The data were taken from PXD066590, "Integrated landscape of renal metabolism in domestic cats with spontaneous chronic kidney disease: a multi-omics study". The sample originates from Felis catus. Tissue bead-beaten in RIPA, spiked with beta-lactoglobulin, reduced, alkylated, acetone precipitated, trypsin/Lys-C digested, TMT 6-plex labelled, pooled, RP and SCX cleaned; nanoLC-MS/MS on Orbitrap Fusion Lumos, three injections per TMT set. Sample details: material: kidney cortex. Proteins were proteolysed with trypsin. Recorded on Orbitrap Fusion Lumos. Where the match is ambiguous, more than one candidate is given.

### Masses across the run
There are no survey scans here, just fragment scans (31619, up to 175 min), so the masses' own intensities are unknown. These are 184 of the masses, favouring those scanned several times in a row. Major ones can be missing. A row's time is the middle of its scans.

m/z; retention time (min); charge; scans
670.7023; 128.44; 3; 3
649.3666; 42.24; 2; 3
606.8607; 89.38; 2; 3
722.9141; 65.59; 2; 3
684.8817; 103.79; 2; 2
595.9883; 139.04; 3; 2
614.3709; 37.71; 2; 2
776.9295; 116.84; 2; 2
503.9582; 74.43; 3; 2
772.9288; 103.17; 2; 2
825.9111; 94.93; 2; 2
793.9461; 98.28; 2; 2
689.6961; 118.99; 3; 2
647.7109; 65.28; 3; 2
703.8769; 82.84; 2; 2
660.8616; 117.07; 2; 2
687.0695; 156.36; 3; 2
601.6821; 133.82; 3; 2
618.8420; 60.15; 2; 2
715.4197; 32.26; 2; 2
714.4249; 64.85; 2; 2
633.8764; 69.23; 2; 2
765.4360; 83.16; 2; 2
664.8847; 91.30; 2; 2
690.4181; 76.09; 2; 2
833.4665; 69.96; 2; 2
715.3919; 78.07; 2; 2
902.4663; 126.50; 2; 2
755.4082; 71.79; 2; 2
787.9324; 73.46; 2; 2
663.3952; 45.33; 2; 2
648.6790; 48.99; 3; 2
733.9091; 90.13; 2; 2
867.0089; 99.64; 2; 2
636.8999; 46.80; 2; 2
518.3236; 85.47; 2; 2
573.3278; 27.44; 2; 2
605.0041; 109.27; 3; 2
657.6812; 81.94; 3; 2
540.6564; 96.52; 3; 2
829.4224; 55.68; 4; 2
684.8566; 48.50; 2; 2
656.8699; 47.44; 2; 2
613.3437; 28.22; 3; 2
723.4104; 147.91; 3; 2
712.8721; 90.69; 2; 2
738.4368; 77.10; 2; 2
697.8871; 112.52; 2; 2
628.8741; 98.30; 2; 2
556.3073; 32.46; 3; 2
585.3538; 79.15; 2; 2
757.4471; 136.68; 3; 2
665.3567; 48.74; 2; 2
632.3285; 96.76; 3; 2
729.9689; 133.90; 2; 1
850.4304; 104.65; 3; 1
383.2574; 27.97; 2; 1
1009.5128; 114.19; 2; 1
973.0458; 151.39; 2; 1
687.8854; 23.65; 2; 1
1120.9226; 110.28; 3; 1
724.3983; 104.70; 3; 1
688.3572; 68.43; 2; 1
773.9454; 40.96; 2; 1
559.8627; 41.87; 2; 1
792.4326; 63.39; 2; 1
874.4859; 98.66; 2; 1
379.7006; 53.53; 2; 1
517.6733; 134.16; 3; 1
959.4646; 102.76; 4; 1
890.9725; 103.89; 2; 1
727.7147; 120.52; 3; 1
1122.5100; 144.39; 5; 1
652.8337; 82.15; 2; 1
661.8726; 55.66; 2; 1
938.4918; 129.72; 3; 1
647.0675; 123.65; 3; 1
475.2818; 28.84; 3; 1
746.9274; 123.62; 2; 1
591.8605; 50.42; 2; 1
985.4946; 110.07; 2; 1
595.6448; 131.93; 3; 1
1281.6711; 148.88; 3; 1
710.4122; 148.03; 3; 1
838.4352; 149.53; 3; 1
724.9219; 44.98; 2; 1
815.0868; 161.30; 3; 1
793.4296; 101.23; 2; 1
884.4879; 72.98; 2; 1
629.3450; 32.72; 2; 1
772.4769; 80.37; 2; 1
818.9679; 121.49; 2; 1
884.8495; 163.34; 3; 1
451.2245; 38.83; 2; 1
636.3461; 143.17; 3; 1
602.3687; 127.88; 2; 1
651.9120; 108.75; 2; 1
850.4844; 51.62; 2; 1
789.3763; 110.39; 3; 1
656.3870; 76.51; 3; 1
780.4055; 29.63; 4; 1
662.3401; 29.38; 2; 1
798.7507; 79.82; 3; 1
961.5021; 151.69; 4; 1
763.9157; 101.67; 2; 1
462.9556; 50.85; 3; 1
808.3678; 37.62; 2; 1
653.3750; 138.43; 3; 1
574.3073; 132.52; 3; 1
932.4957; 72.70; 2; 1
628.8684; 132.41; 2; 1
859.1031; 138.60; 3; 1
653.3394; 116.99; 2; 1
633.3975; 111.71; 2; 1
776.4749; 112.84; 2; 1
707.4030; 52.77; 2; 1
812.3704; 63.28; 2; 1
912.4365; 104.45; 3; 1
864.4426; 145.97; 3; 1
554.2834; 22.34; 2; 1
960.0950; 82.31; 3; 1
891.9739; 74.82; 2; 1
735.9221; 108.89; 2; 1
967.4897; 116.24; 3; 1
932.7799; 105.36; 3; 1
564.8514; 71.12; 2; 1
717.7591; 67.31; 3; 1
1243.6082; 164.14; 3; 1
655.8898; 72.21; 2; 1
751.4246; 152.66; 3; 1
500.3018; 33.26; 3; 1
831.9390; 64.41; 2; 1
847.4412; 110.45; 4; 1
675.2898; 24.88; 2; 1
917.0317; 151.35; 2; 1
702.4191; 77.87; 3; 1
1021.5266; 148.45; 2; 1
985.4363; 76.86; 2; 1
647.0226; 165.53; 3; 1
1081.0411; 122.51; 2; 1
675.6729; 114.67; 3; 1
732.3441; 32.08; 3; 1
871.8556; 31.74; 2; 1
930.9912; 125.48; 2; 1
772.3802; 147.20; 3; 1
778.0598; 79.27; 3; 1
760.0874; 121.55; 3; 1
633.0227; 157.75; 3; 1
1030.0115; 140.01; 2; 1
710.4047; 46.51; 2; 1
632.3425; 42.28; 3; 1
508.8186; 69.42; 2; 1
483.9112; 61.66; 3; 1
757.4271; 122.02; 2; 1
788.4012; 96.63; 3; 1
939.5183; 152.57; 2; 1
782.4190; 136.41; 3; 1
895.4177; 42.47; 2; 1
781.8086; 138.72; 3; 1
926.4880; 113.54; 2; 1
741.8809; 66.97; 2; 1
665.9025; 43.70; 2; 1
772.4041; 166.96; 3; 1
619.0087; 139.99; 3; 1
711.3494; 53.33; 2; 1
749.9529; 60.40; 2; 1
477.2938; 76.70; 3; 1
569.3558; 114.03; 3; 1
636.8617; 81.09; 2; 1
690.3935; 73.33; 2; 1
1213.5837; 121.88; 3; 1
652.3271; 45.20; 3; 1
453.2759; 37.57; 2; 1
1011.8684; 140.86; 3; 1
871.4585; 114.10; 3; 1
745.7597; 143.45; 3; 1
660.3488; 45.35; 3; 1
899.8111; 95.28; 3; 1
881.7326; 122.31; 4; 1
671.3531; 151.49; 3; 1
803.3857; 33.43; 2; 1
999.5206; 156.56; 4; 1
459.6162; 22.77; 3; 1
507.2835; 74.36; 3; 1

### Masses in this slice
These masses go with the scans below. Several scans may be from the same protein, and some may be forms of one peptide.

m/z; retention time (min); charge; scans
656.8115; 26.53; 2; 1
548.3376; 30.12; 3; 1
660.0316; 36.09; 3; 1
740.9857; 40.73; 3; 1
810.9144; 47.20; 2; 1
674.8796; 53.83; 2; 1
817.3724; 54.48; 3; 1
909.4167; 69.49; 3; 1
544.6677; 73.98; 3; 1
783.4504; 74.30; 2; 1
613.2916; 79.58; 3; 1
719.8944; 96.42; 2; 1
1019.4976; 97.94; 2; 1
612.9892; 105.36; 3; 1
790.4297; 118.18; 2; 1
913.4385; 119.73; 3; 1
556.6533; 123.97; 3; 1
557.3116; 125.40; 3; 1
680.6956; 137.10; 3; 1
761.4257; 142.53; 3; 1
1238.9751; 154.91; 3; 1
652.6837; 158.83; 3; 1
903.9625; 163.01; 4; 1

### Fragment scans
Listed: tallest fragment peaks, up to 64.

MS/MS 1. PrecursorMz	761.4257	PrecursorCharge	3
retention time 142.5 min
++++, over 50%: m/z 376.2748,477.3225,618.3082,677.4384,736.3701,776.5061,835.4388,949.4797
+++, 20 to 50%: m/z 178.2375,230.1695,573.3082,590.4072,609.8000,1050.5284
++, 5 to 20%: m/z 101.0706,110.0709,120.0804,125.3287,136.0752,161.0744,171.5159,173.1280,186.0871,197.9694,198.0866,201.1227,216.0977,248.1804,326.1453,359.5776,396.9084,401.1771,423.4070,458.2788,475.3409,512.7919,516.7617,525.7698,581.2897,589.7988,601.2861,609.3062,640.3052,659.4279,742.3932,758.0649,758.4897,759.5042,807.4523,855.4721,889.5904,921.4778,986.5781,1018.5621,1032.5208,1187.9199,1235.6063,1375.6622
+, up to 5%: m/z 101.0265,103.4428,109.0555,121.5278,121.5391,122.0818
Peptide: [TMT6plex]-LDDYVNTQGASLVSLTK[TMT6plex], confident, 99%
From: Plasminogen (PLG, A0ABI7ZLQ3)
Fragment assignments: 376.2748: y1; 477.3225: y2; 590.4072: y3; 677.4384: y4; 776.5061: y5; 889.5904: y6; 458.2788: b2; 573.3082: b3; 736.3701: b4; 835.4388: b5; 949.4797: b6; 1050.5284: b7; 1235.6063: b9; 659.4279: y4-H2O; 758.4897: y5-H2O; 1032.5208: b7-H2O; 1375.6622: b11-H2O; 173.1280: int. SL-CO; 186.0871: int. QG; 198.0866: int. NT-H2O; 201.1227: int. SL; 216.0977: int. NT; 401.1771: int. NTQG; 101.0706: imm. Q; 136.0752: imm. Y; 230.1695: intact tag

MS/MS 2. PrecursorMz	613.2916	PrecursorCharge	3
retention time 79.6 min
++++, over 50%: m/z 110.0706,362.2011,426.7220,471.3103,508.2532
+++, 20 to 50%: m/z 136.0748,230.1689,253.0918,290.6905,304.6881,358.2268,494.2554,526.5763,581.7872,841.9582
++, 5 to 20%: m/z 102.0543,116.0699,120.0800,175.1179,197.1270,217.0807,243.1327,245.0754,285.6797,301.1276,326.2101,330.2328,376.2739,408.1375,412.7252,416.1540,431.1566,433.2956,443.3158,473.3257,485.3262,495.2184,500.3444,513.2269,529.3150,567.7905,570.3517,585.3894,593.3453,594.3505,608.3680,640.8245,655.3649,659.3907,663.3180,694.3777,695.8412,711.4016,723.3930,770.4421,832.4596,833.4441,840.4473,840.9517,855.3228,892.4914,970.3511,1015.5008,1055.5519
Peptide: [TMT6plex]-QLHDEYFYHDEL, confident, 99%
From: EF-hand domain-containing protein (RCN2, A0ABI7YAS5)
Fragment assignments: 513.2269: y4; 358.2268: b1; 471.3103: b2; 608.3680: b3; 304.6881: b3²⁺; 723.3930: b4; 362.2011: b4²⁺; 426.7220: b5²⁺; 1015.5008: b6; 508.2532: b6²⁺; 581.7872: b7²⁺; 663.3180: b8²⁺; 243.1327: y2-H2O; 495.2184: y4-H2O; 330.2328: a1; 443.3158: a2; 217.0807: int. DE-CO; 245.0754: int. DE; 253.0918: int. HD; 301.1276: int. YH; 408.1375: int. DEY; 416.1540: int. YHD; 102.0543: imm. E; 110.0706: imm. H; 120.0800: imm. F; 136.0748: imm. Y; 230.1689: intact tag

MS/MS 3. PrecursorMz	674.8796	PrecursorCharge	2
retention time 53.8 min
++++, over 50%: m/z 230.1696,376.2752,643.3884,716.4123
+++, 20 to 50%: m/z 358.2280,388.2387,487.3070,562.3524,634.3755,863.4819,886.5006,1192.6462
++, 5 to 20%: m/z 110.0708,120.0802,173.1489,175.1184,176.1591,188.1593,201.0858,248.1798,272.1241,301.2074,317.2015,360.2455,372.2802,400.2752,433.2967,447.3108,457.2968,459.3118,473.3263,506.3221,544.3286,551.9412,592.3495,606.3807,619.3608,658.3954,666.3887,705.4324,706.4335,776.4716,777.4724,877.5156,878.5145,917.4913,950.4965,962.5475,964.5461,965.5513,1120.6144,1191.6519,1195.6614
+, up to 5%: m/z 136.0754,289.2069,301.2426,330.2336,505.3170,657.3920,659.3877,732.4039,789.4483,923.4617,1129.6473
Peptide: no reliable match

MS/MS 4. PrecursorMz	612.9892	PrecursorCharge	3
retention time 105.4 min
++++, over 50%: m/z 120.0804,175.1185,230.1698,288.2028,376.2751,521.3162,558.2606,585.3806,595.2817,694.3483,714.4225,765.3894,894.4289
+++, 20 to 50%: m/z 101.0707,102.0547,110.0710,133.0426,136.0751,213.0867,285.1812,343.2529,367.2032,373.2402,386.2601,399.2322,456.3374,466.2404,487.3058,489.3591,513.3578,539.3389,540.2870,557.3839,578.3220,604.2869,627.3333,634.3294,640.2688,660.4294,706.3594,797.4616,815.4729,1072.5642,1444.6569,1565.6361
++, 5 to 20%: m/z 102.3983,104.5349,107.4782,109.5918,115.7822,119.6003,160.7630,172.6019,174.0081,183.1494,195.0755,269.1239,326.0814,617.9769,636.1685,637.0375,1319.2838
Peptide: [TMT6plex]-ILEETQEAVEYQR, confident, 99%
From: Charged multivesicular body protein 6 (CHMP6, A0ABI7ZRT6)
Fragment assignments: 175.1185: y1; 466.2404: y3; 595.2817: y4; 694.3483: y5; 765.3894: y6; 894.4289: y7; 343.2529: b1; 456.3374: b2; 585.3806: b3; 714.4225: b4; 815.4729: b5; 1072.5642: b7; 797.4616: b5-H2O; 557.3839: a3; 101.0707: imm. Q; 102.0547: imm. E; 136.0751: imm. Y; 230.1698: intact tag

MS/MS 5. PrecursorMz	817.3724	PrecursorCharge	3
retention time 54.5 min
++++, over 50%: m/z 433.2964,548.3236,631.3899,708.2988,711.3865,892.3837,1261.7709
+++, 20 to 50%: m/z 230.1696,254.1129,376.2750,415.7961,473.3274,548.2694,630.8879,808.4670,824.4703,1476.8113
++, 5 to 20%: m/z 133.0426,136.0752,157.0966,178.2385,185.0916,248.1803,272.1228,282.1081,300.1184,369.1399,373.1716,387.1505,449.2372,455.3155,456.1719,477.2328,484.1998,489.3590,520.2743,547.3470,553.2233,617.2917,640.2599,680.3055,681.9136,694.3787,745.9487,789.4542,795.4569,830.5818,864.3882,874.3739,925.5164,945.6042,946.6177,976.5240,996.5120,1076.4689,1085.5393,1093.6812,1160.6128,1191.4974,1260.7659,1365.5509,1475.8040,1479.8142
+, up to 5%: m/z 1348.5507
Peptide: [TMT6plex]-SC[Carbamidomethyl]AC[Carbamidomethyl]PSPSDSSC[Carbamidomethyl]TLYDGK[TMT6plex], confident, 99%
From: Tetraspanin (TSPAN8, A0ABI7WRJ1)
Fragment assignments: 376.2750: y1; 433.2964: y2; 548.3236: y3; 711.3865: y4; 824.4703: y5; 925.5164: y6; 1085.5393: y7; 477.2328: b2; 548.2694: b3; 708.2988: b4; 892.3837: b6; 1076.4689: b8; 1191.4974: b9; 1365.5509: b11; 874.3739: b6-H2O; 449.2372: a2; 520.2743: a3; 680.3055: a4; 864.3882: a6; 157.0966: int. PS-CO; 185.0916: int. PS; 254.1129: int. SPS-H2O; 272.1228: int. SPS; 282.1081: int. PSD-H2O; 300.1184: int. PSD; 387.1505: int. SPSD; 484.1998: int. PSPSD; 133.0426: imm. C(cam); 136.0752: imm. Y; 230.1696: intact tag

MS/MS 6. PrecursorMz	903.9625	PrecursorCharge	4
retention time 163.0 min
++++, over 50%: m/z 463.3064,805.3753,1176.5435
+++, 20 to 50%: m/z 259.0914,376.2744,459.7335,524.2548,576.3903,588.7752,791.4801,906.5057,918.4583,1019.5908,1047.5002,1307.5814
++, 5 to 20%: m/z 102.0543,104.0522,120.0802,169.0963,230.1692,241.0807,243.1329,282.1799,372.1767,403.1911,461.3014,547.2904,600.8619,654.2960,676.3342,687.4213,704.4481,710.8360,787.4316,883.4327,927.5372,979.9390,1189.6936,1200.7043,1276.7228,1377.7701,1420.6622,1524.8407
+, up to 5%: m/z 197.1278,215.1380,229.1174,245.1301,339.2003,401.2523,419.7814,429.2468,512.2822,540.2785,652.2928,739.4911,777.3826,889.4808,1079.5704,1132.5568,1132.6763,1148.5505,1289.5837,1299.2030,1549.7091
Peptide: [TMT6plex]-TTDEELEEMLESGNPAIFTSGIIDSQISK[TMT6plex], confident, 99%
From: t-SNARE coiled-coil homology domain-containing protein (STX3, A0ABI8AQ71)
Fragment assignments: 376.2744: y1; 463.3064: y2; 576.3903: y3; 704.4481: y4; 791.4801: y5; 906.5057: y6; 1019.5908: y7; 1132.6763: y8; 1189.6936: y9; 1276.7228: y10; 1377.7701: y11; 1524.8407: y12; 547.2904: b3; 676.3342: b4; 805.3753: b5; 918.4583: b6; 1047.5002: b7; 1176.5435: b8; 1307.5814: b9; 1420.6622: b10; 1549.7091: b11; 687.4213: y4-NH3; 889.4808: y6-NH3; 1289.5837: b9-H2O; 777.3826: a5; 1148.5505: a8; 169.0963: int. PA; 215.1380: int. EL-CO; 229.1174: int. ID; 241.0807: int. EE-H2O; 243.1329: int. EL; 245.1301: int. ML; 259.0914: int. EE; 282.1799: int. PAI; 372.1767: int. EEL; 429.2468: int. PAIF; 102.0543: imm. E; 104.0522: imm. M; 120.0802: imm. F; 230.1692: intact tag

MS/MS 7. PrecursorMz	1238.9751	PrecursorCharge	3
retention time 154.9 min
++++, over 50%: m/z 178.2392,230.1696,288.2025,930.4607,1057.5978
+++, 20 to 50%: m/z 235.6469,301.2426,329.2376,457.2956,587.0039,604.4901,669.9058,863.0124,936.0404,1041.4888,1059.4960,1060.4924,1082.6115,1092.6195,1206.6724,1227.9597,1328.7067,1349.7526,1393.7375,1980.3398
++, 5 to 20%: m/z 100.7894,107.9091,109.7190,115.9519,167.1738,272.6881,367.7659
Peptide: [TMT6plex]-VQLSQGTRPGIPFLFLEALDEDEPGTANSDLR, probable, 90%
From: Cadherin domain-containing protein (CDH16, A0ABI7W4K3)
Fragment assignments: 288.2025: y2; 930.4607: y9; 1059.4960: y10; 329.2376: b1; 457.2956: b2; 936.0404: b15²⁺; 1092.6195: b18²⁺; 1206.6724: b20²⁺; 1328.7067: b22²⁺; 1041.4888: y10-H2O; 1082.6115: b8-NH3; 301.2426: a1; 230.1696: intact tag; 1060.4924: y10 M+1

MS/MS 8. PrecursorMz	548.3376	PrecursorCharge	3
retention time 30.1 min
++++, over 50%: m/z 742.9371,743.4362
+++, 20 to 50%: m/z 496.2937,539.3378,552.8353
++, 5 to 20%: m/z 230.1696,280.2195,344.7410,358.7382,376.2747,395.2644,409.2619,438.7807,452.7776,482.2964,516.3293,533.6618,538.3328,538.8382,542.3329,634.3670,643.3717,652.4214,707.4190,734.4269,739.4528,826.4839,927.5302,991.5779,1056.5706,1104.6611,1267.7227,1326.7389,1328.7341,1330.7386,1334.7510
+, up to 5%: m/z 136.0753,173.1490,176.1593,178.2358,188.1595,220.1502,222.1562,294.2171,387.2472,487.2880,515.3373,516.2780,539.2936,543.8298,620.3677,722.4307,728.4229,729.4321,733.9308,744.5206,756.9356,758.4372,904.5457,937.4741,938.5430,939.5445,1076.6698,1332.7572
Peptide: [TMT6plex]-K[TMT6plex]ETSSLYK[TMT6plex], confident, 99%
From: NIPSNAP domain-containing protein (NIPSNAP2, A0ABI7XNY6)
Fragment assignments: 376.2747: y1; 539.3378: y2; 652.4214: y3; 739.4528: y4; 826.4839: y5; 927.5302: y6; 1056.5706: y7; 294.2171: b1²⁺; 358.7382: b2²⁺; 409.2619: b3²⁺; 904.5457: b4; 452.7776: b4²⁺; 991.5779: b5; 496.2937: b5²⁺; 1104.6611: b6; 552.8353: b6²⁺; 1267.7227: b7; 634.3670: b7²⁺; 722.4307: y4-NH3; 487.2880: b5-H2O²⁺; 543.8298: b6-H2O²⁺; 1076.6698: a6; 542.3329: p-H2O³⁺; 136.0753: imm. Y; 230.1696: intact tag

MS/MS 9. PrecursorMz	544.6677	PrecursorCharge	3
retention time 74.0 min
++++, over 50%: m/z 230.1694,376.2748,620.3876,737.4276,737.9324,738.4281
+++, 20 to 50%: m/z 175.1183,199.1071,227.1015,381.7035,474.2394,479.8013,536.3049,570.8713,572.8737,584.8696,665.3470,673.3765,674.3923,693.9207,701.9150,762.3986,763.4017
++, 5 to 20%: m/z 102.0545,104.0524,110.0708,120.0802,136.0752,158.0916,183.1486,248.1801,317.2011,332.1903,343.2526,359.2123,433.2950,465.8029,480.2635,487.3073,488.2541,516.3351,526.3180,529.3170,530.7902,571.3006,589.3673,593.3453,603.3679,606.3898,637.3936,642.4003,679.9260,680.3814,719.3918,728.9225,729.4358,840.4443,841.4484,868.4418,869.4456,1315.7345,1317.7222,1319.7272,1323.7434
Peptide: [TMT6plex]-EELK[TMT6plex]PIAFAR, confident, 99%
From: Dihydrolipoamide acetyltransferase component of pyruvate dehydrogenase complex (DBT, A0ABI7YYP4)
Fragment assignments: 175.1183: y1; 674.3923: y6; 516.3351: y7²⁺; 572.8737: y8²⁺; 637.3936: y9²⁺; 359.2123: b1; 488.2541: b2; 479.8013: b4²⁺; 584.8696: b6²⁺; 620.3876: b7²⁺; 693.9207: b8²⁺; 729.4358: b9²⁺; 158.0916: y1-NH3; 102.0545: imm. E; 120.0802: imm. F; 230.1694: intact tag

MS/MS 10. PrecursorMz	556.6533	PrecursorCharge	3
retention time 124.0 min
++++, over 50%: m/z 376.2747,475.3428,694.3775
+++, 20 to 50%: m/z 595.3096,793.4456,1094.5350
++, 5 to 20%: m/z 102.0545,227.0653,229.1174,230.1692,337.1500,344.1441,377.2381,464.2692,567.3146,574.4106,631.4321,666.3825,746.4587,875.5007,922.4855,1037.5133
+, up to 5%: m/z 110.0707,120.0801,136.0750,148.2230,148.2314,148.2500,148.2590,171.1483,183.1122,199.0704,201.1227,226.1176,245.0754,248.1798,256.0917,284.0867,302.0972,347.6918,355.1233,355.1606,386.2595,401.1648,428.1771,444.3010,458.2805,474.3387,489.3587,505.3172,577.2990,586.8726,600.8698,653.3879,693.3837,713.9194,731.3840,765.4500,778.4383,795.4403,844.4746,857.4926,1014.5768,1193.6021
Peptide: [TMT6plex]-FSMVVEDGVVK[TMT6plex], confident, 99%
From: Peroxiredoxin-5 (A0ABI7YRC6)
Fragment assignments: 376.2747: y1; 475.3428: y2; 574.4106: y3; 631.4321: y4; 746.4587: y5; 875.5007: y6; 377.2381: b1; 464.2692: b2; 595.3096: b3; 694.3775: b4; 793.4456: b5; 922.4855: b6; 1037.5133: b7; 1094.5350: b8; 1193.6021: b9; 857.4926: y6-H2O; 577.2990: b3-H2O; 567.3146: a3; 666.3825: a4; 765.4500: a5; 201.1227: int. VE-CO; 227.0653: int. ED-H2O; 229.1174: int. VE; 245.0754: int. ED; 284.0867: int. EDG-H2O; 302.0972: int. EDG; 344.1441: int. VED; 401.1648: int. VEDG; 102.0545: imm. E; 120.0801: imm. F; 230.1692: intact tag

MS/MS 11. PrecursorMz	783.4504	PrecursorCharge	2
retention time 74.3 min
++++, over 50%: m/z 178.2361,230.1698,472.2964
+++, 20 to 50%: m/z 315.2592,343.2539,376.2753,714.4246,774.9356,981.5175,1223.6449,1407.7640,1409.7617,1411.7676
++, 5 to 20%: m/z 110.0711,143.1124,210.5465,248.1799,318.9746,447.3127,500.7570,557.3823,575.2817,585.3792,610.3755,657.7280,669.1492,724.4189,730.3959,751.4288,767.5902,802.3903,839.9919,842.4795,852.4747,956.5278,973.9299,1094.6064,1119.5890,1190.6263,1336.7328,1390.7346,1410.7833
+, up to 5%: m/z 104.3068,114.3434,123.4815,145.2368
Peptide: [TMT6plex]-IEIEQNYAK[TMT6plex], confident, 99%
From: Formin-binding protein 1-like (FNBP1L, A0ABI7YD32)
Fragment assignments: 376.2753: y1; 447.3127: y2; 610.3755: y3; 724.4189: y4; 852.4747: y5; 981.5175: y6; 1094.6064: y7; 1223.6449: y8; 343.2539: b1; 472.2964: b2; 585.3792: b3; 714.4246: b4; 842.4795: b5; 956.5278: b6; 1119.5890: b7; 1190.6263: b8; 315.2592: a1; 557.3823: a3; 774.9356: p-NH3²⁺; 230.1698: intact tag

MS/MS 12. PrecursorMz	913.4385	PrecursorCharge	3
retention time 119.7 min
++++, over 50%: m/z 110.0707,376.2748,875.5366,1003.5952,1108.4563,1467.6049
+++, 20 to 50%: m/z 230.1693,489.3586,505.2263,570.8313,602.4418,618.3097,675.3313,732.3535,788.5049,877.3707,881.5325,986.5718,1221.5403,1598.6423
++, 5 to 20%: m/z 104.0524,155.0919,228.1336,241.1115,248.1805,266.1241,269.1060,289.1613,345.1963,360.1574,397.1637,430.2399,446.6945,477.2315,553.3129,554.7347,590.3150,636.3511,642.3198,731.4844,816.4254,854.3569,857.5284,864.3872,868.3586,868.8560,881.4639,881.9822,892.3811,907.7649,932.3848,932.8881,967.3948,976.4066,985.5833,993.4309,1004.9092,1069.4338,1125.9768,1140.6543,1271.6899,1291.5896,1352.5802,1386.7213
Peptide: [TMT6plex]-DC[Carbamidomethyl]IGGC[Carbamidomethyl]TDLMDMHQSGELLK[TMT6plex], confident, 99%
From: Glutaredoxin-1 (GLRX, A0ABI7WSP4)
Fragment assignments: 376.2748: y1; 489.3586: y2; 602.4418: y3; 731.4844: y4; 788.5049: y5; 875.5366: y6; 1003.5952: y7; 1140.6543: y8; 570.8313: y8²⁺; 1271.6899: y9; 636.3511: y9²⁺; 1386.7213: y10; 345.1963: b1; 505.2263: b2; 618.3097: b3; 675.3313: b4; 732.3535: b5; 892.3811: b6; 993.4309: b7; 1108.4563: b8; 1221.5403: b9; 1352.5802: b10; 1467.6049: b11; 1598.6423: b12; 868.3586: b13²⁺; 932.3848: b14²⁺; 857.5284: y6-H2O; 985.5833: y7-H2O; 986.5718: y7-NH3; 967.3948: b15-NH3²⁺; 477.2315: a2; 590.3150: a3; 864.3872: a6; 907.7649: p-NH3³⁺; 228.1336: int. IGG; 241.1115: int. MH-CO; 266.1241: int. HQ; 269.1060: int. MH; 360.1574: int. DLM; 397.1637: int. MHQ; 104.0524: imm. M; 110.0707: imm. H; 230.1693: intact tag; 868.8560: b13²⁺ M+1; 932.8881: b14²⁺ M+1

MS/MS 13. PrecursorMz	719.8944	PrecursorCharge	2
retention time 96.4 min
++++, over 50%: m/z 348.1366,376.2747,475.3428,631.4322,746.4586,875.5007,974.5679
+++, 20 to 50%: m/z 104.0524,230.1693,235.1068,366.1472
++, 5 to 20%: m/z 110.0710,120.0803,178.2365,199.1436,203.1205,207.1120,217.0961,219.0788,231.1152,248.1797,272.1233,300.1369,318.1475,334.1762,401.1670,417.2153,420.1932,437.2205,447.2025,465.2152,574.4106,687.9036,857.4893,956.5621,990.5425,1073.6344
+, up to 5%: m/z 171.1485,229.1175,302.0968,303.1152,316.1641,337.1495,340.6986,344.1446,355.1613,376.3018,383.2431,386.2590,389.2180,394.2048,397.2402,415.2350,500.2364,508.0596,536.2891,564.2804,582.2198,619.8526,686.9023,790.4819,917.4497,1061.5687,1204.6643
Compared with scan 10, this peptide measures about 229.16 Da lighter. The peaks in common include that scan's y1, y2, y3, y4, y5 and y6. Moved by the same mass: that scan's b2 to 235.1068, b3 to 366.1472, b4 to 465.2152, b5 to 564.2804.
Peptide: FSMVVEDGVVK[TMT6plex], confident, 99%
From: Peroxiredoxin-5 (A0ABI7YRC6)
Fragment assignments: 376.2747: y1; 475.3428: y2; 574.4106: y3; 631.4322: y4; 746.4586: y5; 875.5007: y6; 974.5679: y7; 1073.6344: y8; 235.1068: b2; 366.1472: b3; 465.2152: b4; 564.2804: b5; 857.4893: y6-H2O; 956.5621: y7-H2O; 217.0961: b2-H2O; 348.1366: b3-H2O; 447.2025: b4-H2O; 207.1120: a2; 437.2205: a4; 536.2891: a5; 171.1485: int. VV-CO; 199.1436: int. VV; 203.1205: int. MV-CO; 219.0788: int. SM; 229.1175: int. VE; 231.1152: int. MV; 272.1233: int. DGV; 300.1369: int. SMV-H2O; 302.0968: int. EDG; 318.1475: int. SMV; 344.1446: int. VED; 401.1670: int. VEDG; 417.2153: int. SMVV; 104.0524: imm. M; 120.0803: imm. F; 230.1693: intact tag

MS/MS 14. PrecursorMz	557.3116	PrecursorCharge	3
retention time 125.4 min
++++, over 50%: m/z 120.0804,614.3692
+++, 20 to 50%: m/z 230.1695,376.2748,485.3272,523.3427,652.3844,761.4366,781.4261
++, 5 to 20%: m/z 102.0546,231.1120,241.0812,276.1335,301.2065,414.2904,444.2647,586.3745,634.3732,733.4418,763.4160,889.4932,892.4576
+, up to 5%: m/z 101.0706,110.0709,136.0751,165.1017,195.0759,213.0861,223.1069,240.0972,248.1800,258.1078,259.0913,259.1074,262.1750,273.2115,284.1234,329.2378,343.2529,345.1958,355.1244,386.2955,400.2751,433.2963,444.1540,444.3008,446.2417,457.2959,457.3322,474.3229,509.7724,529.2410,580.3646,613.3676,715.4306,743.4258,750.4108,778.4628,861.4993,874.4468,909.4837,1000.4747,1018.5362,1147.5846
Peptide: [TMT6plex]-ALAEFQEEFK[TMT6plex], confident, 99%
From: Tetraspanin (TSPAN8, A0ABI7WRJ1)
Fragment assignments: 376.2748: y1; 523.3427: y2; 262.1750: y2²⁺; 652.3844: y3; 781.4261: y4; 909.4837: y5; 301.2065: b1; 414.2904: b2; 485.3272: b3; 614.3692: b4; 761.4366: b5; 889.4932: b6; 1018.5362: b7; 1147.5846: b8; 634.3732: y3-H2O; 763.4160: y4-H2O; 892.4576: y5-NH3; 446.2417: y5-H2O²⁺; 743.4258: b5-H2O; 273.2115: a1; 386.2955: a2; 457.3322: a3; 586.3745: a4; 733.4418: a5; 861.4993: a6; 240.0972: int. QE-H2O; 241.0812: int. EE-H2O; 258.1078: int. QE; 259.0913: int. EE; 276.1335: int. FQ; 101.0706: imm. Q; 102.0546: imm. E; 120.0804: imm. F; 230.1695: intact tag

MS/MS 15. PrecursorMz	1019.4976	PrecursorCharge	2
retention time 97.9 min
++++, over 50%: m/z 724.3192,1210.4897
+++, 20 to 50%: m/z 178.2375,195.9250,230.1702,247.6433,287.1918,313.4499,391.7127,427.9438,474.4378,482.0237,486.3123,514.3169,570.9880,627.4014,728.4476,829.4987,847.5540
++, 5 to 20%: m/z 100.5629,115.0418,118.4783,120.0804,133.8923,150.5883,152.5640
Peptide: [TMT6plex]-GLNLTTPGESDGFC[Carbamidomethyl]ANR, probable, 90%
From: Coronin (LOC101093982, A0ABI7WHQ9)
Fragment assignments: 724.3192: y6; 287.1918: b1; 514.3169: b3; 627.4014: b4; 728.4476: b5; 829.4987: b6; 120.0804: imm. F; 230.1702: intact tag

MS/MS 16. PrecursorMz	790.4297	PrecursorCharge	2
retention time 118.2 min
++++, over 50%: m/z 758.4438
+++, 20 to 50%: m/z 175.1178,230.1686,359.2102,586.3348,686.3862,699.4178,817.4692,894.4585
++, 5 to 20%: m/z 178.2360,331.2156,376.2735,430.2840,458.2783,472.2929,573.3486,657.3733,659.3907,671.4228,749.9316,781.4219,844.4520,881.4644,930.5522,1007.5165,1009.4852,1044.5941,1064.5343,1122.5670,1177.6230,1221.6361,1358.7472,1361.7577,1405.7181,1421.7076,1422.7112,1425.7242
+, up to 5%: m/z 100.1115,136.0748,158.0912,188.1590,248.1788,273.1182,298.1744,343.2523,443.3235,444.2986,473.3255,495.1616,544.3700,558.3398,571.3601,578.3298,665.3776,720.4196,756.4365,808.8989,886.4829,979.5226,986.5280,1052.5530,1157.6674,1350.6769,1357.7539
Peptide: [TMT6plex]-EVIDTGYGILDR, confident, 99%
From: Protein canopy homolog 3 (CNPY3, A0ABI8AFZ5)
Fragment assignments: 175.1178: y1; 894.4585: y8; 1009.4852: y9; 1122.5670: y10; 1221.6361: y11; 359.2102: b1; 458.2783: b2; 571.3601: b3; 686.3862: b4; 844.4520: b6; 1007.5165: b7; 1064.5343: b8; 1177.6230: b9; 1405.7181: b11; 158.0912: y1-NH3; 273.1182: y2-NH3; 331.2156: a1; 430.2840: a2; 979.5226: a7; 781.4219: p-H2O²⁺; 136.0748: imm. Y; 230.1686: intact tag

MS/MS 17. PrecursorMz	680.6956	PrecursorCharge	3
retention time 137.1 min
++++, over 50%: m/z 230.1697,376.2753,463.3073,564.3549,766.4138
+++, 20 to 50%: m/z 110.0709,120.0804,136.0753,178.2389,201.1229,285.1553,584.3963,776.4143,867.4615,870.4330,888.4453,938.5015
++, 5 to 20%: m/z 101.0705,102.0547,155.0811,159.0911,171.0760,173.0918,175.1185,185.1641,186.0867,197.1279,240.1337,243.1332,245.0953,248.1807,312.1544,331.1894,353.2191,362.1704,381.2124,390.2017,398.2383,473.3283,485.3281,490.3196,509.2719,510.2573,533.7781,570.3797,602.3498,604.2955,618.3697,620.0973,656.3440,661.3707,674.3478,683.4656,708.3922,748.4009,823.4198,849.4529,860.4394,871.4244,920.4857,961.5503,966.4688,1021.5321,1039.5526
Peptide: QGVLEFVDITATSDTSK[TMT6plex], confident, 99%
From: Glutaredoxin-1 (GLRX, A0ABI7WSP4)
Fragment assignments: 376.2753: y1; 463.3073: y2; 564.3549: y3; 766.4138: y5; 867.4615: y6; 938.5015: y7; 1039.5526: y8; 186.0867: b2; 285.1553: b3; 398.2383: b4; 674.3478: b6; 888.4453: b8; 661.3707: y4-H2O; 331.1894: y4-H2O²⁺; 748.4009: y5-H2O; 849.4529: y6-H2O; 920.4857: y7-H2O; 1021.5321: y8-H2O; 381.2124: b4-NH3; 509.2719: b5-H2O; 510.2573: b5-NH3; 656.3440: b6-H2O; 870.4330: b8-H2O; 871.4244: b8-NH3; 101.0705: a1; 155.0811: int. TA-H2O; 173.0918: int. TA; 243.1332: int. LE; 362.1704: int. FVD; 390.2017: int. LEF; 102.0547: imm. E; 120.0804: imm. F; 230.1697: intact tag

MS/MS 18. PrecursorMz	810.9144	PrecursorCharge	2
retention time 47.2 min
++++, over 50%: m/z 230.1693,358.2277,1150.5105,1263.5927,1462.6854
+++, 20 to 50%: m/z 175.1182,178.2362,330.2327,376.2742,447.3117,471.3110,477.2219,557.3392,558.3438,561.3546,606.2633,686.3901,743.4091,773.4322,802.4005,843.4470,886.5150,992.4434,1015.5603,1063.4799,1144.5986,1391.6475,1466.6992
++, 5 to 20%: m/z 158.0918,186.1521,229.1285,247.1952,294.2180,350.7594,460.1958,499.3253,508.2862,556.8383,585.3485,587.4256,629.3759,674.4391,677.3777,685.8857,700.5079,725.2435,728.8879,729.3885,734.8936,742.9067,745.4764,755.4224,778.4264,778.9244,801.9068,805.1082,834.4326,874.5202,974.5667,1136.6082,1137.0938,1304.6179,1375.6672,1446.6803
Peptide: [TMT6plex]-QLSAGSIEEC[Carbamidomethyl]AAR, confident, 99%
From: Plasminogen (PLG, A0ABI7ZLQ3)
Fragment assignments: 175.1182: y1; 477.2219: y4; 606.2633: y5; 992.4434: y9; 1063.4799: y10; 1150.5105: y11; 1263.5927: y12; 358.2277: b1; 471.3110: b2; 558.3438: b3; 629.3759: b4; 773.4322: b6; 886.5150: b7; 1015.5603: b8; 1144.5986: b9; 1304.6179: b10; 1375.6672: b11; 158.0918: y1-NH3; 229.1285: y2-NH3; 460.1958: y4-NH3; 755.4224: b6-H2O; 330.2327: a1; 801.9068: p-H2O²⁺; 802.4005: p-NH3²⁺; 230.1693: intact tag

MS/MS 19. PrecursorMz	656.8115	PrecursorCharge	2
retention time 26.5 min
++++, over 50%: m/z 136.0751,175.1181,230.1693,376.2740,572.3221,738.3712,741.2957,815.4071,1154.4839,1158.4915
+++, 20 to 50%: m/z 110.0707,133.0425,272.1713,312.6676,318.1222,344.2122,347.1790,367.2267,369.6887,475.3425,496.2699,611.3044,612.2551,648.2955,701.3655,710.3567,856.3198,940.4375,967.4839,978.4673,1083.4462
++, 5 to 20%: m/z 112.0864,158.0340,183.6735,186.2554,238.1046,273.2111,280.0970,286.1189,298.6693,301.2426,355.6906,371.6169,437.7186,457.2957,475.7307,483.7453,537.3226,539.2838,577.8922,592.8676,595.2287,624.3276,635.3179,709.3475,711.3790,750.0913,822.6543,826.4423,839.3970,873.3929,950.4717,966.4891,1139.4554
Peptide: [TMT6plex]-NLDENYC[Carbamidomethyl]R, confident, 99%
From: Plasminogen (PLG, A0ABI7ZLQ3)
Fragment assignments: 175.1181: y1; 612.2551: y4; 741.2957: y5; 856.3198: y6; 344.2122: b1; 457.2957: b2; 572.3221: b3; 701.3655: b4; 815.4071: b5; 978.4673: b6; 318.1222: y2-NH3; 595.2287: y4-NH3; 950.4717: a6; 648.2955: p-NH3²⁺; 112.0864: imm. R-NH3; 133.0425: imm. C(cam); 136.0751: imm. Y; 230.1693: intact tag

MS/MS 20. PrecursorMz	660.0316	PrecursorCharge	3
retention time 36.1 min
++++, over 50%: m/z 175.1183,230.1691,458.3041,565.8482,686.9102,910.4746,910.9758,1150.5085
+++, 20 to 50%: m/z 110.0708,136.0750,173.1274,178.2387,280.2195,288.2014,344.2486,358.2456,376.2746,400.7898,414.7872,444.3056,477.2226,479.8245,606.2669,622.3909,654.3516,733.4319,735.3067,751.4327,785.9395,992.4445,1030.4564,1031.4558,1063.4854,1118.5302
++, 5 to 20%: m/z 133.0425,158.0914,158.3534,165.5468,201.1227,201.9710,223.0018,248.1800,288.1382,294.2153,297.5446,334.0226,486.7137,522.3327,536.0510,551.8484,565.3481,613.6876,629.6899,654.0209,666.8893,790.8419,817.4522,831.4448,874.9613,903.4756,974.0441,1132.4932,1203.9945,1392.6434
Against scan 18, this peptide measures about 357.26 Da heavier. Recurring here: that scan's y1, y4, y5, y9, y10 and y11.
Peptide: [TMT6plex]-K[TMT6plex]QLSAGSIEEC[Carbamidomethyl]AAR, confident, 99%
From: Plasminogen (PLG, A0ABI7ZLQ3)
Fragment assignments: 175.1183: y1; 477.2226: y4; 606.2669: y5; 735.3067: y6; 992.4445: y9; 1063.4854: y10; 1150.5085: y11; 294.2153: b1²⁺; 358.2456: b2²⁺; 414.7872: b3²⁺; 458.3041: b4²⁺; 522.3327: b6²⁺; 565.8482: b7²⁺; 622.3909: b8²⁺; 686.9102: b9²⁺; 751.4327: b10²⁺; 831.4448: b11²⁺; 158.0914: y1-NH3; 1132.4932: y11-H2O; 654.0209: p-H2O³⁺; 654.3516: p-NH3³⁺; 173.1274: int. LS-CO; 201.1227: int. LS; 133.0425: imm. C(cam); 230.1691: intact tag

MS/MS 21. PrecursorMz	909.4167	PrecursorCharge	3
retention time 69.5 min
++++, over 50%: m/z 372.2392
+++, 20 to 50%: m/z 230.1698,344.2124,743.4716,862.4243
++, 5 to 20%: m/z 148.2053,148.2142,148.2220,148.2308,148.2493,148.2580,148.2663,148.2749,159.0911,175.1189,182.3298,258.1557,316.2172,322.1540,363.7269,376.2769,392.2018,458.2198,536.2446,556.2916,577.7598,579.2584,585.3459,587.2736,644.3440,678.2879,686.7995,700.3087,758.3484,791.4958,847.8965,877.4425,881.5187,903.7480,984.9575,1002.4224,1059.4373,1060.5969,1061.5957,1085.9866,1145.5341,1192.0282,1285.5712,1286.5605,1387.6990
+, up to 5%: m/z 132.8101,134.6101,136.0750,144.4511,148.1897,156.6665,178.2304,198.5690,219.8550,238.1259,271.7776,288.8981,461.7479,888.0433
Peptide: unassigned

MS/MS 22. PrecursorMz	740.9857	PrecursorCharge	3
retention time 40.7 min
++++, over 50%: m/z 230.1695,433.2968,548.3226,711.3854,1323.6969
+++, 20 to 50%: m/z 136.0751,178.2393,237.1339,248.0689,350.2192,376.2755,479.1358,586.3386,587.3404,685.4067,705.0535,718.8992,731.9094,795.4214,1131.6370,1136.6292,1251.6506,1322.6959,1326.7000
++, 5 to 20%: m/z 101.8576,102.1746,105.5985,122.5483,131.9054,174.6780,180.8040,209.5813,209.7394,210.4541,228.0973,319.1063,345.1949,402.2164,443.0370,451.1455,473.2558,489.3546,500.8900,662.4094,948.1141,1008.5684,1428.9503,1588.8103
Relative to scan 5, the neutral mass is about 229.16 Da lighter. The peaks in common include scan 5's y1, y2, y3 and y4. Shifted by that mass: scan 5's b2 to 248.0689, b3 to 319.1063, b4 to 479.1358.
Peptide: SC[Carbamidomethyl]AC[Carbamidomethyl]PSPSDSSC[Carbamidomethyl]TLYDGK[TMT6plex], probable, 90%
From: Tetraspanin (TSPAN8, A0ABI7WRJ1)
Fragment assignments: 376.2755: y1; 433.2968: y2; 548.3226: y3; 711.3854: y4; 248.0689: b2; 319.1063: b3; 479.1358: b4; 136.0751: imm. Y; 230.1695: intact tag

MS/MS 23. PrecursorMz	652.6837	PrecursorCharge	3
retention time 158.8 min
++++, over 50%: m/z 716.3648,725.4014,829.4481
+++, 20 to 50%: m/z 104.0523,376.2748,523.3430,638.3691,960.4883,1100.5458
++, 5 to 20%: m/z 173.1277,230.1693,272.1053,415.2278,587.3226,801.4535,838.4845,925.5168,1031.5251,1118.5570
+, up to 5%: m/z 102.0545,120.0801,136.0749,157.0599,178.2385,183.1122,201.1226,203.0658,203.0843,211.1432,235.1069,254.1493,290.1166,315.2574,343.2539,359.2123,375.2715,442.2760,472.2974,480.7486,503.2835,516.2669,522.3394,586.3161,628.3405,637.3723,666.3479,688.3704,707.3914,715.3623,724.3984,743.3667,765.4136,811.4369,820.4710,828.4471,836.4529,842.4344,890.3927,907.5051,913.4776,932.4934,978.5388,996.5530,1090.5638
Peptide: [TMT6plex]-ELDELMASLSDFK[TMT6plex], confident, 99%
From: Paxillin (PXN, A0ABI7ZX44)
Fragment assignments: 376.2748: y1; 523.3430: y2; 638.3691: y3; 725.4014: y4; 838.4845: y5; 925.5168: y6; 996.5530: y7; 359.2123: b1; 472.2974: b2; 587.3226: b3; 716.3648: b4; 829.4481: b5; 960.4883: b6; 1031.5251: b7; 1118.5570: b8; 707.3914: y4-H2O; 820.4710: y5-H2O; 907.5051: y6-H2O; 978.5388: y7-H2O; 811.4369: b5-H2O; 1100.5458: b8-H2O; 688.3704: a4; 801.4535: a5; 932.4934: a6; 1090.5638: a8; 173.1277: int. SL-CO; 183.1122: int. SL-H2O; 201.1226: int. SL; 203.0658: int. SD; 203.0843: int. MA; 272.1053: int. MAS-H2O; 290.1166: int. MAS; 102.0545: imm. E; 104.0523: imm. M; 120.0801: imm. F; 230.1693: intact tag

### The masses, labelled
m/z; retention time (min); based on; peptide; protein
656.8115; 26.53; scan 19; [TMT6plex]-NLDENYC[Carbamidomethyl]R; PLG
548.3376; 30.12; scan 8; [TMT6plex]-K[TMT6plex]ETSSLYK[TMT6plex]; NIPSNAP2
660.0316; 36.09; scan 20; [TMT6plex]-K[TMT6plex]QLSAGSIEEC[Carbamidomethyl]AAR; PLG
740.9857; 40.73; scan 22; SC[Carbamidomethyl]AC[Carbamidomethyl]PSPSDSSC[Carbamidomethyl]TLYDGK[TMT6plex]; TSPAN8
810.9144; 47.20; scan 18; [TMT6plex]-QLSAGSIEEC[Carbamidomethyl]AAR; PLG
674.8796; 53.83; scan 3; unlabelled; -
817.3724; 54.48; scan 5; [TMT6plex]-SC[Carbamidomethyl]AC[Carbamidomethyl]PSPSDSSC[Carbamidomethyl]TLYDGK[TMT6plex]; TSPAN8
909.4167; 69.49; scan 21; unlabelled; -
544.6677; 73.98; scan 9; [TMT6plex]-EELK[TMT6plex]PIAFAR; DBT
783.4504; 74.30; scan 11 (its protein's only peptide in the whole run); [TMT6plex]-IEIEQNYAK[TMT6plex]; FNBP1L (rests on one peptide)
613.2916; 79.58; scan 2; [TMT6plex]-QLHDEYFYHDEL; RCN2
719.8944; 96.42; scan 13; FSMVVEDGVVK[TMT6plex]; Peroxiredoxin-5 (A0ABI7YRC6)
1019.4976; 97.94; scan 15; [TMT6plex]-GLNLTTPGESDGFC[Carbamidomethyl]ANR; Coronin (A0ABI7WHQ9)
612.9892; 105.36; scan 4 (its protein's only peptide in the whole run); [TMT6plex]-ILEETQEAVEYQR; CHMP6 (rests on one peptide)
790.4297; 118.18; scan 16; [TMT6plex]-EVIDTGYGILDR; CNPY3
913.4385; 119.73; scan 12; [TMT6plex]-DC[Carbamidomethyl]IGGC[Carbamidomethyl]TDLMDMHQSGELLK[TMT6plex]; GLRX
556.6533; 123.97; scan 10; [TMT6plex]-FSMVVEDGVVK[TMT6plex]; Peroxiredoxin-5 (A0ABI7YRC6)
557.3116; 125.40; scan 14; [TMT6plex]-ALAEFQEEFK[TMT6plex]; TSPAN8
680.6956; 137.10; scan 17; QGVLEFVDITATSDTSK[TMT6plex]; GLRX
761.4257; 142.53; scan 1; [TMT6plex]-LDDYVNTQGASLVSLTK[TMT6plex]; PLG
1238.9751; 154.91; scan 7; [TMT6plex]-VQLSQGTRPGIPFLFLEALDEDEPGTANSDLR; CDH16
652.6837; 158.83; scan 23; [TMT6plex]-ELDELMASLSDFK[TMT6plex]; PXN
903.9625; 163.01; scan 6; [TMT6plex]-TTDEELEEMLESGNPAIFTSGIIDSQISK[TMT6plex]; STX3

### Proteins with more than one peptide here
- Scans 1, 18, 19 and 20: 4 peptides of Plasminogen (PLG, A0ABI7ZLQ3). These scans cover residues 22-52 and 318-325 of its 812 residues.
- Scans 5, 14 and 22: 2 peptides of Tetraspanin (TSPAN8, A0ABI7WRJ1). These scans cover residues 141-150 and 171-188 of its 238 residues.
- Scans 12 and 17: 2 peptides of Glutaredoxin-1 (GLRX, A0ABI7WSP4). These scans cover residues 40-56 and 78-97 of its 106 residues.